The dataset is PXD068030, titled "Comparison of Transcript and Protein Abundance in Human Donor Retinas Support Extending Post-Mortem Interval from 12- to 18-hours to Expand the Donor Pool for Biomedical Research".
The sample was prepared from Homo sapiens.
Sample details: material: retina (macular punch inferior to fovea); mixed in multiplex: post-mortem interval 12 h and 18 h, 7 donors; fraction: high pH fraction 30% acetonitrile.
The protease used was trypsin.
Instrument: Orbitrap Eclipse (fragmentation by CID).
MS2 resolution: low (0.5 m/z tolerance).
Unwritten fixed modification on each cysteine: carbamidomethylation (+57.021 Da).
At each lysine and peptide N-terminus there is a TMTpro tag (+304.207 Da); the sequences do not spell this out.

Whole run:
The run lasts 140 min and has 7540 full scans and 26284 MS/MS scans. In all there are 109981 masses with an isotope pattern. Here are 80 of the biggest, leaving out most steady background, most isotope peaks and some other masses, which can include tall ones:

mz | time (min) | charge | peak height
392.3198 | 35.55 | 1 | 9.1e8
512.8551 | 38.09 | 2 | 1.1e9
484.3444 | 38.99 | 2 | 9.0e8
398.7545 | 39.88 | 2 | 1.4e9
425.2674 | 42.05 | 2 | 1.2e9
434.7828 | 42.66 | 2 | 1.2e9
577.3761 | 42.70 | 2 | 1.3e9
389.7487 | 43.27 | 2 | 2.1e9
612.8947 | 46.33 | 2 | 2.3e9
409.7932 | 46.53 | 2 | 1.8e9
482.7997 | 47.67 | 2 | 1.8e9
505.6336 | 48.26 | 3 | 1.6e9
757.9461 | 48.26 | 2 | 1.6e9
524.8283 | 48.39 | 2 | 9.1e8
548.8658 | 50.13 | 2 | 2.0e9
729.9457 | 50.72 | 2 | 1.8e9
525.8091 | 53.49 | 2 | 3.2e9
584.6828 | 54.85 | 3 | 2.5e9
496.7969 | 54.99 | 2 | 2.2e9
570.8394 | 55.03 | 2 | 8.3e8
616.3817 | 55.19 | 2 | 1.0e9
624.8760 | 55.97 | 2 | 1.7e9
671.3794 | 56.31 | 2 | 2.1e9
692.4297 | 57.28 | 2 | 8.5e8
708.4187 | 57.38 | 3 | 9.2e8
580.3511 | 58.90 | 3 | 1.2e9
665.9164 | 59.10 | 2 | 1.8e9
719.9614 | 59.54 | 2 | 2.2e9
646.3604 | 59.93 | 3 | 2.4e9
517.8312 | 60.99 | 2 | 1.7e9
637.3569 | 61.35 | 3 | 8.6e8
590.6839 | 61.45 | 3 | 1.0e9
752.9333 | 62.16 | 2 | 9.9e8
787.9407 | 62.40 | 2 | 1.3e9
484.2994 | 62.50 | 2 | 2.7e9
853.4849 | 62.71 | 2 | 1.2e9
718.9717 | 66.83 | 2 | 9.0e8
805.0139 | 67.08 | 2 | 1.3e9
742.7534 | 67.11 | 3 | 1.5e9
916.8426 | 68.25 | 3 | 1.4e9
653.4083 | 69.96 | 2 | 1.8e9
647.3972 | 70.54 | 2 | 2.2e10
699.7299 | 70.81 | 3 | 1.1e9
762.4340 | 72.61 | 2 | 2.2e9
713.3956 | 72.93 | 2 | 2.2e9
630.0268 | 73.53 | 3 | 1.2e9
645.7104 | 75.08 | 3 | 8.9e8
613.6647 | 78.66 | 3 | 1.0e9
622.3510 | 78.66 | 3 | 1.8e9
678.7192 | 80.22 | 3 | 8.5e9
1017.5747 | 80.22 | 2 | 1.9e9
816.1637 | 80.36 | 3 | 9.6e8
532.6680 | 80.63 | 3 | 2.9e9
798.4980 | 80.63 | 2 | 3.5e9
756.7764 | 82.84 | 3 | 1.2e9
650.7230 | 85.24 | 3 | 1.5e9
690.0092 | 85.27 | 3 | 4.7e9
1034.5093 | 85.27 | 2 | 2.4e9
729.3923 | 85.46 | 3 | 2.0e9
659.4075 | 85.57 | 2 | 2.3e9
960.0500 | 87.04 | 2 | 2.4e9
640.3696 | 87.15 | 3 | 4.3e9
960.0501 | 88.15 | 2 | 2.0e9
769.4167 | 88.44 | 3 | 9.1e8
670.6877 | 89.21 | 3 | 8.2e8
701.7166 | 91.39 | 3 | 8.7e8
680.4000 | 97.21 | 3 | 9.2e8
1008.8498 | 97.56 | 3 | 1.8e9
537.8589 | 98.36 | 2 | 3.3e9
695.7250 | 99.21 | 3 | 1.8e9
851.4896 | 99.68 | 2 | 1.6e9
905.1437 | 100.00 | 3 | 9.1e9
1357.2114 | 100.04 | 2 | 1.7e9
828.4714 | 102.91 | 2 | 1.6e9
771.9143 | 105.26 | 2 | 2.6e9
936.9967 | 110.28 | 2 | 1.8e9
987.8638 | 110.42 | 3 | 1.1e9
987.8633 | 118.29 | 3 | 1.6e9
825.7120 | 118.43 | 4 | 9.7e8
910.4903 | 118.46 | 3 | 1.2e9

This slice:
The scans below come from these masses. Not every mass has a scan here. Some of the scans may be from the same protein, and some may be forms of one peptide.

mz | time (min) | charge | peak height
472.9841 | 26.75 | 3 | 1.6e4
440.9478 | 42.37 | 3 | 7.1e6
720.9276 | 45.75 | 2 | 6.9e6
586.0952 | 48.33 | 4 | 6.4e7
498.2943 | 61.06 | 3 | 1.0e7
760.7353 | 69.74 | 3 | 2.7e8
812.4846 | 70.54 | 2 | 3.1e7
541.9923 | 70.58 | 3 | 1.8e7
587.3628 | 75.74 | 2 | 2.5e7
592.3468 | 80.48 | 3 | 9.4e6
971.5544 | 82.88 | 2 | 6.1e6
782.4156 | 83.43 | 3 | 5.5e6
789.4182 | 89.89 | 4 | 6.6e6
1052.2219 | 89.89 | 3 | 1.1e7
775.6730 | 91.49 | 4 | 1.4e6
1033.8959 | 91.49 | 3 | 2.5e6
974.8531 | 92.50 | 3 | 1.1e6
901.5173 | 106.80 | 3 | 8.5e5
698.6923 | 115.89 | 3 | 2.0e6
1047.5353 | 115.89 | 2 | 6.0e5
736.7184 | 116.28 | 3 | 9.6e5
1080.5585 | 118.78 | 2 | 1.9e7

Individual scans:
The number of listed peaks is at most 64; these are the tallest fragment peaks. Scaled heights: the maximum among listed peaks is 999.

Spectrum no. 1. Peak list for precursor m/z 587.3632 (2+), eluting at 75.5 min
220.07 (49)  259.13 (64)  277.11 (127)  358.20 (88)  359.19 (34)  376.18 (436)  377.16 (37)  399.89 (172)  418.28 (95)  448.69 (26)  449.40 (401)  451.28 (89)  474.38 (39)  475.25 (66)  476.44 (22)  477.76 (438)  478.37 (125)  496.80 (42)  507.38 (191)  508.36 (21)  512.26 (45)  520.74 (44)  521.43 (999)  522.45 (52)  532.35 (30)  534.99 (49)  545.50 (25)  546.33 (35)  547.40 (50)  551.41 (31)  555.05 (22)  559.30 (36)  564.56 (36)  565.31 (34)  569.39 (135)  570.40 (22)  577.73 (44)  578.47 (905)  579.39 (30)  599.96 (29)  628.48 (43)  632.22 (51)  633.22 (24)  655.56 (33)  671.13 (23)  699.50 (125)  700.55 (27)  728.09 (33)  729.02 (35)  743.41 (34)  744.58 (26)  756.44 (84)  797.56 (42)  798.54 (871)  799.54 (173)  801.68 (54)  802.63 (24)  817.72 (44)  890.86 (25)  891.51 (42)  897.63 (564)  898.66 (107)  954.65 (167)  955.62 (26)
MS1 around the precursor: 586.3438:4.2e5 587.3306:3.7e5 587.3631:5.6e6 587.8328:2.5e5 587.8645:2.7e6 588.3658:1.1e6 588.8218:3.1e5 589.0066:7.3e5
Ranking:
  LPLAVVGSN (prob. 99%)
What each peak is:
y2: 220.07
y3: 277.11
y4: 376.18
y5: 475.25
y6: 546.33
y8: 756.44
b1: 418.28
b3: 628.48
b4: 699.50
b5: 798.54
b6: 897.63
b7: 954.65
y3-18: 259.13
y4-18: 358.20
parent-18^2+: 578.47
y4 isotope: 377.16
y5 isotope: 476.44
b4 isotope: 700.55
b5 isotope: 799.54
b6 isotope: 898.66
b7 isotope: 955.62

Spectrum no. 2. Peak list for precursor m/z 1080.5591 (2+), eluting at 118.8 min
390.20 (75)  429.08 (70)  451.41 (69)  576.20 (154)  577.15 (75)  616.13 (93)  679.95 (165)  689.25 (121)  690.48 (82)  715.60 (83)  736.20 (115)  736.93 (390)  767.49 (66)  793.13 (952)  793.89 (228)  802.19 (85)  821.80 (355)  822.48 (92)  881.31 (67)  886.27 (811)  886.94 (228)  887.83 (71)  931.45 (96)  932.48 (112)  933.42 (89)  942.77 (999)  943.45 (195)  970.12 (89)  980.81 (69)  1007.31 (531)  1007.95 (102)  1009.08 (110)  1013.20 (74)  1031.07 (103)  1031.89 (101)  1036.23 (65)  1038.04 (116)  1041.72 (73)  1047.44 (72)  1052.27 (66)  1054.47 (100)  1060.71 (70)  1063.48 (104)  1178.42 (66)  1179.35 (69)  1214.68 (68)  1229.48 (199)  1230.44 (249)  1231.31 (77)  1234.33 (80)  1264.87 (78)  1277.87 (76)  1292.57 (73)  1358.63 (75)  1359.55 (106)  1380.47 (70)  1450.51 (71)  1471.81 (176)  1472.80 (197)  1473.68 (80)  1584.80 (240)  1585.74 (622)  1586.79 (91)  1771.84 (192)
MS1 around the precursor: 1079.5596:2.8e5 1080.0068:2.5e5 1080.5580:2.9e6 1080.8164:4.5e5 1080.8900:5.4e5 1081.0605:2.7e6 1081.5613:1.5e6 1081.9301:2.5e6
Ranking:
  WYITDFVELLGELEE (prob. 90%)
What each peak is:
y3: 390.20
y5: 576.20
y6: 689.25
y8: 931.45
y11: 1292.57
b3: 767.49
b7: 1229.48
b8: 1358.63
b9: 1471.81
b10: 1584.80
y5 isotope: 577.15
b9 isotope: 1472.80

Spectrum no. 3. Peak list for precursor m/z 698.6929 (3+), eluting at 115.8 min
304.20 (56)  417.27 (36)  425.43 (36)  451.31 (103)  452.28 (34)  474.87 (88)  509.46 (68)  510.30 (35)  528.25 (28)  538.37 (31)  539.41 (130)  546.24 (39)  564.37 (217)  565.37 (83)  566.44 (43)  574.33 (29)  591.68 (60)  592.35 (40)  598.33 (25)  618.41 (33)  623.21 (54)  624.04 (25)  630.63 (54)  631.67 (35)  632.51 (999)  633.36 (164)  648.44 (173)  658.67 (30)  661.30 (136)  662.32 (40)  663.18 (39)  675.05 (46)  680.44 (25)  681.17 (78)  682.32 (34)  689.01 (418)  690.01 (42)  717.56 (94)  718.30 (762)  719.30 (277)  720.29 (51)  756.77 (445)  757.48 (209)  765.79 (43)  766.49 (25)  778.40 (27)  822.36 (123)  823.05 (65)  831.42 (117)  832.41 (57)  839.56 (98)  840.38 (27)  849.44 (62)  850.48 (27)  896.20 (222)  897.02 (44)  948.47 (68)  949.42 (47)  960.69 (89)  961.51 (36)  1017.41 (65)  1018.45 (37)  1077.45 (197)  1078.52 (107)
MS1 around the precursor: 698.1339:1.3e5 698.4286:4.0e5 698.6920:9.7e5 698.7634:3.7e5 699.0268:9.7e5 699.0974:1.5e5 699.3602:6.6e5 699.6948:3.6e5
Ranking:
  WTWAVEWLGDELER (prob. 99%)
What each peak is:
y2: 304.20
y3: 417.27
y4: 546.24
y5: 661.30
y6: 718.30
y7: 831.42
y8: 1017.41
b2: 592.35
b3: 778.40
b4: 849.44
b5: 948.47
b5^2+: 474.87
b6: 1077.45
b6^2+: 539.41
b7^2+: 632.51
b8^2+: 689.01
b9^2+: 717.56
b11^2+: 839.56
b12^2+: 896.20
b13^2+: 960.69
y4-18: 528.25
a2: 564.37
y5 isotope: 662.32
y6 isotope: 719.30
y7 isotope: 832.41
b4 isotope: 850.48
b5 isotope: 949.42
y8 isotope: 1018.45
b6 isotope: 1078.52

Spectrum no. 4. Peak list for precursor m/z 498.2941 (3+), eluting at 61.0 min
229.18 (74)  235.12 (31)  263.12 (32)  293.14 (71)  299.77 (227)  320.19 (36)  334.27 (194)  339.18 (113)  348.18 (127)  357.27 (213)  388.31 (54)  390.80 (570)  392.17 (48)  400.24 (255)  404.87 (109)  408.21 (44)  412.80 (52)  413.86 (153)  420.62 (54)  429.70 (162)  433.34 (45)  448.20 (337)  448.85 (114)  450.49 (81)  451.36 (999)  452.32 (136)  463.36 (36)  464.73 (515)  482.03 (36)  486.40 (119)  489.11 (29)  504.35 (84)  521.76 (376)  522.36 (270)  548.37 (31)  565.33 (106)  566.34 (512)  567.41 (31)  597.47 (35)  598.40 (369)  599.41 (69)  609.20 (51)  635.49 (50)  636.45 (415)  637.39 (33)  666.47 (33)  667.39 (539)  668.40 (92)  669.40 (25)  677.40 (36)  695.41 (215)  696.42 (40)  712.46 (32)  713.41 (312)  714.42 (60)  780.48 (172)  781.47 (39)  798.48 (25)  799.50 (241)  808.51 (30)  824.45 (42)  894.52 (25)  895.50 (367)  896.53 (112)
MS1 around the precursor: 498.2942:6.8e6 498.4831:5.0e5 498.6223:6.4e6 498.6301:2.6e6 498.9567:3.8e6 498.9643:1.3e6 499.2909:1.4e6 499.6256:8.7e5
Ranking:
  QAYLDFK (prob. 99%)
What each peak is:
y1: 451.36
y2: 598.40
y2^2+: 299.77
y3: 713.41
y3^2+: 357.27
y4^2+: 413.86
b2: 504.35
b3: 667.39
b3^2+: 334.27
b4: 780.48
b4^2+: 390.80
b5: 895.50
b5^2+: 448.20
b6^2+: 521.76
y3-18: 695.41
y4-18: 808.51
y4-18^2+: 404.87
y5-18^2+ or b2-18: 486.40
y1 isotope: 452.32
y2 isotope: 599.41
b3 isotope: 668.40
y3 isotope: 714.42
b4 isotope: 781.47
b5 isotope: 896.53

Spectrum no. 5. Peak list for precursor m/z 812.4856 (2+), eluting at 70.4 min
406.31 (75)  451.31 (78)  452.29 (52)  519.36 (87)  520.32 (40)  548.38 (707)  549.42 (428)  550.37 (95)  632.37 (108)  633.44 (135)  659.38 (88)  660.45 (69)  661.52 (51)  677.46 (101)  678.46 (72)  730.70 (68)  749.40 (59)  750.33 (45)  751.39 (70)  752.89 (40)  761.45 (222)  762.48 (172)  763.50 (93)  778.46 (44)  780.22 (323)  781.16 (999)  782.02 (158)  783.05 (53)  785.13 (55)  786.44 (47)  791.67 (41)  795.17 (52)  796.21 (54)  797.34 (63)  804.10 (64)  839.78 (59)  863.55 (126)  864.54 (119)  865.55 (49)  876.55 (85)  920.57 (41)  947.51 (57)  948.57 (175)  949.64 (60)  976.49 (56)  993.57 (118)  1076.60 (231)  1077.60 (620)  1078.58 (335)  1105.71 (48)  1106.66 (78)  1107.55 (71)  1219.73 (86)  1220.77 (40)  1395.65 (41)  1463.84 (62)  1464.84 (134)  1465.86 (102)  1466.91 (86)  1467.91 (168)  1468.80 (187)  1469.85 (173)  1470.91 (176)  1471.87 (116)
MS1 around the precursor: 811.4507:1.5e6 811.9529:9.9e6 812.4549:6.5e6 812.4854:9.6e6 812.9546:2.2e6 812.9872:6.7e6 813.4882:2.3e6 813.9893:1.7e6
Ranking:
  TILEWEPK (prob. 99%)
What each peak is:
y1: 451.31
y2: 548.38
y3: 677.46
y4: 863.55
y6: 1105.71
b1: 406.31
b2: 519.36
b3: 632.37
b4: 761.45
b5: 947.51
b6: 1076.60
y3-18: 659.38
b2 isotope: 520.32

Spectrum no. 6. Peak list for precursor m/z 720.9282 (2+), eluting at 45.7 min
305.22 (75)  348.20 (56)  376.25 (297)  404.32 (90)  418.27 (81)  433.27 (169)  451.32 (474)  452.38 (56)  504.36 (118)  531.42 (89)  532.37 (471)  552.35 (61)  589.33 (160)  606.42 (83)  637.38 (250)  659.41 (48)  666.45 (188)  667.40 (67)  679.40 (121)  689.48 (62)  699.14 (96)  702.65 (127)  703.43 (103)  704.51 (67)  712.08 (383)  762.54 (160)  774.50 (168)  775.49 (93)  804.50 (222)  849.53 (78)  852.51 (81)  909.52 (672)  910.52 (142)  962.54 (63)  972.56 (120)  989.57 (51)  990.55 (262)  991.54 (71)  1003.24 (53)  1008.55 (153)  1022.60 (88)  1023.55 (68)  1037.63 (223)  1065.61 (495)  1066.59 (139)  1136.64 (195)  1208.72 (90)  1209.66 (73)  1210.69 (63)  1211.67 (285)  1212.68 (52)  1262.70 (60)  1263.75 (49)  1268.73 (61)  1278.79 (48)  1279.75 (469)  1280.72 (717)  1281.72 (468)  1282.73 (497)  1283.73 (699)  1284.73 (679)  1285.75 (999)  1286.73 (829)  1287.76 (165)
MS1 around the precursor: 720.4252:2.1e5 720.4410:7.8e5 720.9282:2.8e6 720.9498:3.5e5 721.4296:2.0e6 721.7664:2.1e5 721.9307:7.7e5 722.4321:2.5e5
Ranking:
  AGVGQSWK (prob. 99%)
What each peak is:
y1: 451.32
y2: 637.38
y4: 852.51
y5: 909.52
y6: 1008.55
y7: 1065.61
b1: 376.25
b2: 433.27
b3: 532.37
b4: 589.33
b6: 804.50
b7: 990.55
b7-18: 972.56
a1: 348.20
a3: 504.36
a5: 689.48
a7: 962.54
parent-18^2+: 712.08
y1 isotope: 452.38
y5 isotope: 910.52
y7 isotope: 1066.59

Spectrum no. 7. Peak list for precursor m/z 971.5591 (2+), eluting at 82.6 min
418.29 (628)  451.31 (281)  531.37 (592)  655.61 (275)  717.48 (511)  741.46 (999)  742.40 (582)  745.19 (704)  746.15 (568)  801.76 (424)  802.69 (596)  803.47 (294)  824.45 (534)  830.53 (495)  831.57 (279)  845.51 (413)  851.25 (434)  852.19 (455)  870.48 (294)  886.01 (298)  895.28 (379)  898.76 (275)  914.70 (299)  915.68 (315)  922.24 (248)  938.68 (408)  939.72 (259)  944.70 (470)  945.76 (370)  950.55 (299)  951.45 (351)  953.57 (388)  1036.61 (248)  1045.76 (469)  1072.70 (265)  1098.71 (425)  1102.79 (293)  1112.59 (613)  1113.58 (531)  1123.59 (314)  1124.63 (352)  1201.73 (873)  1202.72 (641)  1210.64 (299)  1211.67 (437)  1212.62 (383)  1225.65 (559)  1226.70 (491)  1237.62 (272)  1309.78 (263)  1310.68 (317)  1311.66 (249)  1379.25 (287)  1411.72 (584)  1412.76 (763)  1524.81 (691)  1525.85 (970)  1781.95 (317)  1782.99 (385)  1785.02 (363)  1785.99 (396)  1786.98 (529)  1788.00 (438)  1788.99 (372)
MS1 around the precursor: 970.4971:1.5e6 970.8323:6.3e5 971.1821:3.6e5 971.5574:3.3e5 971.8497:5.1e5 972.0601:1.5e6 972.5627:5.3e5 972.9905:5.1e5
Ranking:
  ILWLNQEPEIQVR (prob. 99%)
What each peak is:
y6: 741.46
y7: 870.48
y9: 1112.59
y10: 1225.65
y11: 1411.72
y12: 1524.81
b1: 418.29
b2: 531.37
b3: 717.48
b4: 830.53
b5: 944.70
b6: 1072.70
b7: 1201.73
y6 isotope: 742.40
b4 isotope: 831.57
y9 isotope: 1113.58
b7 isotope: 1202.72
y10 isotope: 1226.70

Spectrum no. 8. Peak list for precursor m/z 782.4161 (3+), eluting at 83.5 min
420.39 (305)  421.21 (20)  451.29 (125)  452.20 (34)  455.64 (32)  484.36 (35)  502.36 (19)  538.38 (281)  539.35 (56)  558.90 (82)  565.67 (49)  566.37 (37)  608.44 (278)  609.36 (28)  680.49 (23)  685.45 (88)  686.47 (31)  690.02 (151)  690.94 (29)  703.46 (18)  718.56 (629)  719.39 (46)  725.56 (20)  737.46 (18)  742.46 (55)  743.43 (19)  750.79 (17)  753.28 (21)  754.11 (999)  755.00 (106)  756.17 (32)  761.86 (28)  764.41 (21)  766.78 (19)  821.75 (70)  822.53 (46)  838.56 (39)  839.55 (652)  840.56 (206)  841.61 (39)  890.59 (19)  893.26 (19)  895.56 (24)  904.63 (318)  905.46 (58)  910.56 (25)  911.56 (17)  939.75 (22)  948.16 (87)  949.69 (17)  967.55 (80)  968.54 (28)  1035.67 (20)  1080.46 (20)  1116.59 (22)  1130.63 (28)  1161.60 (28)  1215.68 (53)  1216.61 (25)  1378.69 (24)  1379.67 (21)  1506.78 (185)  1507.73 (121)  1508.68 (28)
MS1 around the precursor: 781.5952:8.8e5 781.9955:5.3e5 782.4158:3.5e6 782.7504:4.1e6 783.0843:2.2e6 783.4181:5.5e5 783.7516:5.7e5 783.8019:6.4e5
Ranking:
  DEGSYFLVYGAPGFSK (prob. 99%)
What each peak is:
y1: 451.29
y2: 538.38
y3: 685.45
y4: 742.46
y5: 839.55
y6: 910.56
y7: 967.55
y7^2+: 484.36
y8: 1130.63
b7: 1116.59
b7^2+: 558.90
b8: 1215.68
b8^2+: 608.44
b9: 1378.69
b9^2+: 690.02
b10^2+: 718.56
b11: 1506.78
b11^2+: 754.11
b14^2+: 904.63
b15^2+: 948.16
b14-18^2+: 895.56
b1 or y5^2+: 420.39
y1 isotope: 452.20
y2 isotope: 539.35
y3 isotope: 686.47
y4 isotope: 743.43
y5 isotope: 840.56
y6 isotope: 911.56
y7 isotope: 968.54
b8 isotope: 1216.61
b9 isotope: 1379.67
b11 isotope: 1507.73

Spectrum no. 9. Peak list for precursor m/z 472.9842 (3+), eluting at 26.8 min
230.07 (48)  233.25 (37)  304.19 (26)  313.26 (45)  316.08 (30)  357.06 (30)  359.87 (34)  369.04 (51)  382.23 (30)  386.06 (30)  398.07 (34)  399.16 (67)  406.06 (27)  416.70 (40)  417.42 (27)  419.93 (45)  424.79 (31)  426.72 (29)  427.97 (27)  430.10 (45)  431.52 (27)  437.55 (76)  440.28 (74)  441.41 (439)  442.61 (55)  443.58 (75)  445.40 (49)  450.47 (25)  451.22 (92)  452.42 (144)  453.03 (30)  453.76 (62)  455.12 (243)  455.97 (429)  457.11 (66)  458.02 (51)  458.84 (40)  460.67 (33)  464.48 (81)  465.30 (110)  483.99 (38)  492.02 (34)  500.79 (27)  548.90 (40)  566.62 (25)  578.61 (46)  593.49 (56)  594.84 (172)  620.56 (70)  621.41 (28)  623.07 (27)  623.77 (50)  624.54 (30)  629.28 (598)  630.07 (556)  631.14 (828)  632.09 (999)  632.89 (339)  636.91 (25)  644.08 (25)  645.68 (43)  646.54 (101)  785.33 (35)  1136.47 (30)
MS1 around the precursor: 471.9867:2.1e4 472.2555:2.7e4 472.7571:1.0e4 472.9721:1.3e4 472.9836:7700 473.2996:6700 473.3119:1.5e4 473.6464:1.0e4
Ranking: unknown

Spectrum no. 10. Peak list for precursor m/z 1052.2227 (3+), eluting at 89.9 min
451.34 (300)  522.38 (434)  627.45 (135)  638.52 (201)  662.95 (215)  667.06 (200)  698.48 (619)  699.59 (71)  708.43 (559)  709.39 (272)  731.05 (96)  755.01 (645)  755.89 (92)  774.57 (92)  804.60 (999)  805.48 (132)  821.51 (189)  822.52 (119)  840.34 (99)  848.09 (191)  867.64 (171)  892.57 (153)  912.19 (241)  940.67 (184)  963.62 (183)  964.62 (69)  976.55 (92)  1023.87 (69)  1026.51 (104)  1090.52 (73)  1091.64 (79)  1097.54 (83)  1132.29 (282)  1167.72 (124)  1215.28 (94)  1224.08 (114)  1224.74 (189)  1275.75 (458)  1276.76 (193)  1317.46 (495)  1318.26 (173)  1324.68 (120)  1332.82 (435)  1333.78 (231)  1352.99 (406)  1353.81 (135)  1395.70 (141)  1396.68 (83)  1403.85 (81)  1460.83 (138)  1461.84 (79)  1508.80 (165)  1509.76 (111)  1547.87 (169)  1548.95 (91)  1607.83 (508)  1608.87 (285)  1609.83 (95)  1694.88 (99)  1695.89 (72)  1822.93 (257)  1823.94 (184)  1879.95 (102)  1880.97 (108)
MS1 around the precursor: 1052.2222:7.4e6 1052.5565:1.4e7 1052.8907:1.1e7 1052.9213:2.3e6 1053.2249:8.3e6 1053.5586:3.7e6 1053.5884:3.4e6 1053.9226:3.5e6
Ranking:
  EDCPGLNYAALVSGAGPSQAALWAK (prob. 99%)
What each peak is:
y1: 451.34
y2: 522.38
y3: 708.43
y4: 821.51
y5: 892.57
y6: 963.62
y7: 1091.64
y9: 1275.75
y9^2+: 638.52
y10: 1332.82
y10^2+: 667.06
y11: 1403.85
y12: 1460.83
y12^2+: 731.05
y13: 1547.87
y13^2+: 774.57
b6: 976.55
b7: 1090.52
b8^2+: 627.45
b9: 1324.68
b9^2+: 662.95
b10: 1395.70
b10^2+: 698.48
b11: 1508.80
b11^2+: 755.01
b12: 1607.83
b12^2+: 804.60
b13: 1694.88
b13^2+: 848.09
b15: 1822.93
b15^2+: 912.19
b16: 1879.95
b16^2+: 940.67
b20^2+: 1132.29
b21^2+: 1167.72
b23^2+: 1317.46
b24^2+: 1352.99
b14-18^2+: 867.64
b22^2+ or y22^2+: 1224.08
y4 isotope: 822.52
y6 isotope: 964.62
y9 isotope: 1276.76
y10 isotope: 1333.78
b10 isotope: 1396.68
y12 isotope: 1461.84
b11 isotope: 1509.76
y13 isotope: 1548.95
b12 isotope: 1608.87
b13 isotope: 1695.89
b15 isotope: 1823.94
b16 isotope: 1880.97

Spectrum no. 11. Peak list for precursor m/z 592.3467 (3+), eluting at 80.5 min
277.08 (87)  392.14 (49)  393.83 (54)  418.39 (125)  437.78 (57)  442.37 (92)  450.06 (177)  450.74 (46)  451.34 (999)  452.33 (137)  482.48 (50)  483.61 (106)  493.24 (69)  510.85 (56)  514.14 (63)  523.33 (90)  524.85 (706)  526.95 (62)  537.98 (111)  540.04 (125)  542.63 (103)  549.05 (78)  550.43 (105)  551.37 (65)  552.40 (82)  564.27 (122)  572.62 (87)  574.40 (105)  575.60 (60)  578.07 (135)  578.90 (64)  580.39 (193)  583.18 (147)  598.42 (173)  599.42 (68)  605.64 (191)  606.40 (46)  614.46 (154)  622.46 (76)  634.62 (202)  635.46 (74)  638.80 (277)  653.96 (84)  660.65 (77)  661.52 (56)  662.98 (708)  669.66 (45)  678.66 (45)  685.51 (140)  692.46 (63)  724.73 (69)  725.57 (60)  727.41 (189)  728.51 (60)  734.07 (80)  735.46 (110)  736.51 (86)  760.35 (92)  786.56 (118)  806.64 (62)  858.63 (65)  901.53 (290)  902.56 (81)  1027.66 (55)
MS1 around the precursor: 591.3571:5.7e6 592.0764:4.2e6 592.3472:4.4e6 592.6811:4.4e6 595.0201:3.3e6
Ranking:
  LPVATDFEFK (prob. 99%)
What each peak is:
y1: 451.34
y2: 598.42
y3: 727.41
y4^2+: 437.78
b1: 418.39
b3: 614.46
b4: 685.51
b5: 786.56
b5^2+: 393.83
b6: 901.53
b7^2+: 524.85
b9^2+: 662.98
b6-18^2+: 442.37
b9-18^2+: 653.96
y2-18 or b8-18^2+: 580.39
y1 isotope: 452.33
y2 isotope: 599.42
y3 isotope: 728.51
b6 isotope: 902.56

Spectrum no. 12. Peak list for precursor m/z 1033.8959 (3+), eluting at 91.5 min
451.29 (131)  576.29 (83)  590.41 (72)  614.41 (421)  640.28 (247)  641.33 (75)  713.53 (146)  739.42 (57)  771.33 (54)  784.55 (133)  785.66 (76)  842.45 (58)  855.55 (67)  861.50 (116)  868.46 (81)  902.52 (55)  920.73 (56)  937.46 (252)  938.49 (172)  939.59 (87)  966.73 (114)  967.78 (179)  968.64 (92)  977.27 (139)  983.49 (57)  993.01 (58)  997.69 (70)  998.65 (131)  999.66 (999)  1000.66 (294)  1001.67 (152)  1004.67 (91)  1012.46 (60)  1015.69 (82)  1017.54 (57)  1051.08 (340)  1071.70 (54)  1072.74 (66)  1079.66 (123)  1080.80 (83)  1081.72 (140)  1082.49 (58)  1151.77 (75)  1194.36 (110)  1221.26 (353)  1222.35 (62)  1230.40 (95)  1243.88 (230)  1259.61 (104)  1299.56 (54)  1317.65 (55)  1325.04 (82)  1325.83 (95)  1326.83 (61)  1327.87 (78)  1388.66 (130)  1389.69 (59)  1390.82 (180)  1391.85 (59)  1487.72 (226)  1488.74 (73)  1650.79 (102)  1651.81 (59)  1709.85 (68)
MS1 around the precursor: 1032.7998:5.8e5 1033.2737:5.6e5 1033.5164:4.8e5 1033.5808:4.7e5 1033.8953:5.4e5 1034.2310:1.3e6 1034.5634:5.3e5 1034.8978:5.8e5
Ranking:
  LPQGSLVPYMPNAVEQASEAVYK (prob. 90%)
What each peak is:
y1: 451.29
y2: 614.41
y3: 713.53
y4: 784.55
y7: 1071.70
y13: 1709.85
y13^2+: 855.55
b7: 999.66
b10: 1390.82
b11: 1487.72
b20^2+: 1194.36
b21^2+: 1243.88
b22^2+: 1325.04
y6-17: 983.49
b8-17: 1079.66
y4 isotope: 785.66
b8-17 isotope: 1080.80
b10 isotope: 1391.85
b11 isotope: 1488.74

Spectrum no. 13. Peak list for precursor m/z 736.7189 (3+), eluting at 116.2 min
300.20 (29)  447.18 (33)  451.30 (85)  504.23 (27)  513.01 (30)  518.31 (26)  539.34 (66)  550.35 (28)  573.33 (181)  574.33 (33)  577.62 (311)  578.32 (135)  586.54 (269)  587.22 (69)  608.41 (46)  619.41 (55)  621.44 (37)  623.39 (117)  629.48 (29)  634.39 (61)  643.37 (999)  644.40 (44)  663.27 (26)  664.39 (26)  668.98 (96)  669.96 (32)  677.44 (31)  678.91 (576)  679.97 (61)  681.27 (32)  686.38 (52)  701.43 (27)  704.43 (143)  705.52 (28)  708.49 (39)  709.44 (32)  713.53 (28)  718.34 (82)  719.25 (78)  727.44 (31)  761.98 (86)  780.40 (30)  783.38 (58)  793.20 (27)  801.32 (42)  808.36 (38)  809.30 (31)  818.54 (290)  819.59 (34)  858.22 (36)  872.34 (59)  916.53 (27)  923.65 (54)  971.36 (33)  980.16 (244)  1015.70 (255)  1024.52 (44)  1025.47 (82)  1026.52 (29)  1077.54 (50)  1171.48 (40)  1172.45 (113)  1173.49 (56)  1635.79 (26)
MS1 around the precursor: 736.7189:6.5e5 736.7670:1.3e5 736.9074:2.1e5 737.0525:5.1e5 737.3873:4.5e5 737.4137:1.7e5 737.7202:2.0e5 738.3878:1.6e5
Ranking:
  LCESLGLCVADLPLLAC (prob. 90%)
What each peak is:
y5: 573.33
y6: 686.38
y7: 801.32
y8: 872.34
b2: 578.32
b7: 1077.54
b8^2+: 619.41
b9^2+: 668.98
b10^2+: 704.43
b11^2+: 761.98
b12: 1635.79
b12^2+: 818.54
b14^2+: 923.65
b15^2+: 980.16
b16^2+: 1015.70
y7-18: 783.38
a2: 550.35
y5 isotope: 574.33

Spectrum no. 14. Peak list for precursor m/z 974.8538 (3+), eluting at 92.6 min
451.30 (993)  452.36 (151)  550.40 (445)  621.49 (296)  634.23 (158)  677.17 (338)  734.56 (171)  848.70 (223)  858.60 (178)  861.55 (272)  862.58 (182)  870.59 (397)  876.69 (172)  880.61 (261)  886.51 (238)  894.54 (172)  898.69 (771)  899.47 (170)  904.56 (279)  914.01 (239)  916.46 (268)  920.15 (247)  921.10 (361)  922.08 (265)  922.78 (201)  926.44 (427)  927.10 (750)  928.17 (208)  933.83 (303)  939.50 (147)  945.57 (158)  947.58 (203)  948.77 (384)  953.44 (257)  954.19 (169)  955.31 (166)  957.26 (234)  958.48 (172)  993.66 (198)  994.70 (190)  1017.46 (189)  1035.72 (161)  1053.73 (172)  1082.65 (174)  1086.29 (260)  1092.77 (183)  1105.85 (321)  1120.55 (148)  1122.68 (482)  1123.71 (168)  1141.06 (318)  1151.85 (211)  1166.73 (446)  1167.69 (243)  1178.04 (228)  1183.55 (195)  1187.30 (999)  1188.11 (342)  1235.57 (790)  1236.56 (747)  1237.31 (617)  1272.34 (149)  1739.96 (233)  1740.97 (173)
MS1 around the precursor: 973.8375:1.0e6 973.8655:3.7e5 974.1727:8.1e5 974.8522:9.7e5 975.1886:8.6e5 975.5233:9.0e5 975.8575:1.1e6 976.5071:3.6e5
Ranking:
  VYSLLLEDCQDVTSTCLAVK (prob. 99%)
What each peak is:
y1: 451.30
y2: 550.40
y3: 621.49
y4: 734.56
y5: 894.54
y7: 1082.65
y8: 1183.55
b5: 880.61
b6: 993.66
b7: 1122.68
b12: 1739.96
b12^2+: 870.59
b13^2+: 921.10
b17^2+: 1151.85
b18^2+: 1187.30
b12-18^2+: 861.55
b18-18^2+: 1178.04
y1 isotope: 452.36
b7 isotope: 1123.71
b12 isotope: 1740.97

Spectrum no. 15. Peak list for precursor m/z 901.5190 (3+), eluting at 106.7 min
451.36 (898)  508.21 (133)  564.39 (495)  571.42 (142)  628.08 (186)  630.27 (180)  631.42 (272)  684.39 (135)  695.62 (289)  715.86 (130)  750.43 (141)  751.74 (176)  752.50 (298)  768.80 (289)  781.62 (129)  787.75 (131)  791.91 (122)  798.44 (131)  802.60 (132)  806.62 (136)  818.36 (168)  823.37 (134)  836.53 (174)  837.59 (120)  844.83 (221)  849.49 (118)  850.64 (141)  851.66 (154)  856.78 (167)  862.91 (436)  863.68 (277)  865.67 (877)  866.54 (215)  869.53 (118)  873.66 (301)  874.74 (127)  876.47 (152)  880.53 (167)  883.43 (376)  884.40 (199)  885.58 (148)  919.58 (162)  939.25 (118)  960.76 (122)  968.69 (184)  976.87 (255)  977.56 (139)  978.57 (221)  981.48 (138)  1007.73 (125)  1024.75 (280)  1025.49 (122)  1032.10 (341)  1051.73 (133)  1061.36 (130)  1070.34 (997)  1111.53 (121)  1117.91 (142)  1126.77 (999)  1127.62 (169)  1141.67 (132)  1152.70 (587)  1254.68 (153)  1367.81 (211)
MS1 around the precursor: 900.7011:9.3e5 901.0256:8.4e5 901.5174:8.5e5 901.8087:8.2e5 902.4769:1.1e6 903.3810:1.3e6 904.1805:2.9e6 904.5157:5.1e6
Ranking:
  INVPNAEVLLNNEIDWLK (prob. 99%)
What each peak is:
y1: 451.36
y2: 564.39
y3: 750.43
y4: 865.67
y5: 978.57
y10^2+: 781.62
b3: 631.42
b8: 1141.67
b9: 1254.68
b9^2+: 628.08
b10: 1367.81
b10^2+: 684.39
b12^2+: 798.44
b13^2+: 862.91
b14^2+: 919.58
b16^2+: 1070.34
b17^2+: 1126.77
y4 isotope: 866.54

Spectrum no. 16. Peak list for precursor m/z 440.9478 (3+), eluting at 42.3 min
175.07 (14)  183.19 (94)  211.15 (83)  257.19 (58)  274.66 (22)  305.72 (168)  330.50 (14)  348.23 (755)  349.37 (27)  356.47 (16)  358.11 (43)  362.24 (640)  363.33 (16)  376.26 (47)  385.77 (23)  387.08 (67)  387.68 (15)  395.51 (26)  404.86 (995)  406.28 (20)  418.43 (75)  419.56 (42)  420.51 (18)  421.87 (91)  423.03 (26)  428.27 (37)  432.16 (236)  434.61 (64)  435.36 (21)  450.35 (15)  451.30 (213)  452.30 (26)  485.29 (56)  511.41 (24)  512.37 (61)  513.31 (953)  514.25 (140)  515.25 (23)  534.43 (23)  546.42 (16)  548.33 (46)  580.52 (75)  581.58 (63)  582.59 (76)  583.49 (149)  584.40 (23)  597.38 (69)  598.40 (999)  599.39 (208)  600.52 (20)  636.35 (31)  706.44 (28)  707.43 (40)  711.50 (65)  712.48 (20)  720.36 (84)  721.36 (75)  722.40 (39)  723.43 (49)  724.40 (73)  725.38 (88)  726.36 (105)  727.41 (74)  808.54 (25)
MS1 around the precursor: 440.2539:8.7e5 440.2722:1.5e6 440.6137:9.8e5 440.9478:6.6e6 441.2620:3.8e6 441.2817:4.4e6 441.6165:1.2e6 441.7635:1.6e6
Ranking: not identified

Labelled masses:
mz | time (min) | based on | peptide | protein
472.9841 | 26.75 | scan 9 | unassigned | -
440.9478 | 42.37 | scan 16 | unassigned | -
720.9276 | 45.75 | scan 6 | AGVGQSWK | F3
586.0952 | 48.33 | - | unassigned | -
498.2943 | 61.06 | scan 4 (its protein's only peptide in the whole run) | QAYLDFK | DNAJC9 (rests on one peptide)
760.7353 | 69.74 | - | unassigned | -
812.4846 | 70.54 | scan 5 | TILEWEPK | F3
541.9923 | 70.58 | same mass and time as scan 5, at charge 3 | TILEWEPK | F3
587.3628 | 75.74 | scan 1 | LPLAVVGSN | SEPTIN7
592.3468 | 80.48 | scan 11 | LPVATDFEFK | FAM120B
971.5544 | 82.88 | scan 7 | ILWLNQEPEIQVR | FAM120B
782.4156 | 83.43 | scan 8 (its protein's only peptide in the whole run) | DEGSYFLVYGAPGFSK | ACHE (rests on one peptide)
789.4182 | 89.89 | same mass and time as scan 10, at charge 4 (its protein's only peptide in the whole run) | EDCPGLNYAALVSGAGPSQAALWAK | QPRT (rests on one peptide)
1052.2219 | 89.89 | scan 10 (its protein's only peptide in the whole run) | EDCPGLNYAALVSGAGPSQAALWAK | QPRT (rests on one peptide)
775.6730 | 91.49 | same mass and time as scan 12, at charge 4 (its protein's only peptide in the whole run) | LPQGSLVPYMPNAVEQASEAVYK | FLAD1 (rests on one peptide)
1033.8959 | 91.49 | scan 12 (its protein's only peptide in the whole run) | LPQGSLVPYMPNAVEQASEAVYK | FLAD1 (rests on one peptide)
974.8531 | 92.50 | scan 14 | VYSLLLEDCQDVTSTCLAVK | FAM120B
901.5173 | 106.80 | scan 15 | INVPNAEVLLNNEIDWLK | USP9X
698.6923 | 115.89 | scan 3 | WTWAVEWLGDELER | USP9X (or a close relative)
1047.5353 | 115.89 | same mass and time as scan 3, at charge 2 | WTWAVEWLGDELER | USP9X (or a close relative)
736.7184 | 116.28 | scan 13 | LCESLGLCVADLPLLAC | FAM120B
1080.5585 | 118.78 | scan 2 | WYITDFVELLGELEE | PSPH

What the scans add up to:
- Scans 3 and 15: 2 peptides of Ubiquitin carboxyl-terminal hydrolase 9X (USP9X, Q93008). These scans cover residues 1391-1408 and 2415-2428 of its 2554 residues. 1 of the peptides could also come from a close relative.
- Scans 5 and 6: 2 peptides of Tissue factor (F3, P13726). These scans cover residues 53-60 and 280-287 of its 295 residues.
- Scans 7, 11, 13 and 14: 4 peptides of Constitutive coactivator of peroxisome proliferator-activated receptor gamma (FAM120B, Q96EK7). These scans cover residues 211-227, 532-541, 629-648 and 680-692 of its 910 residues.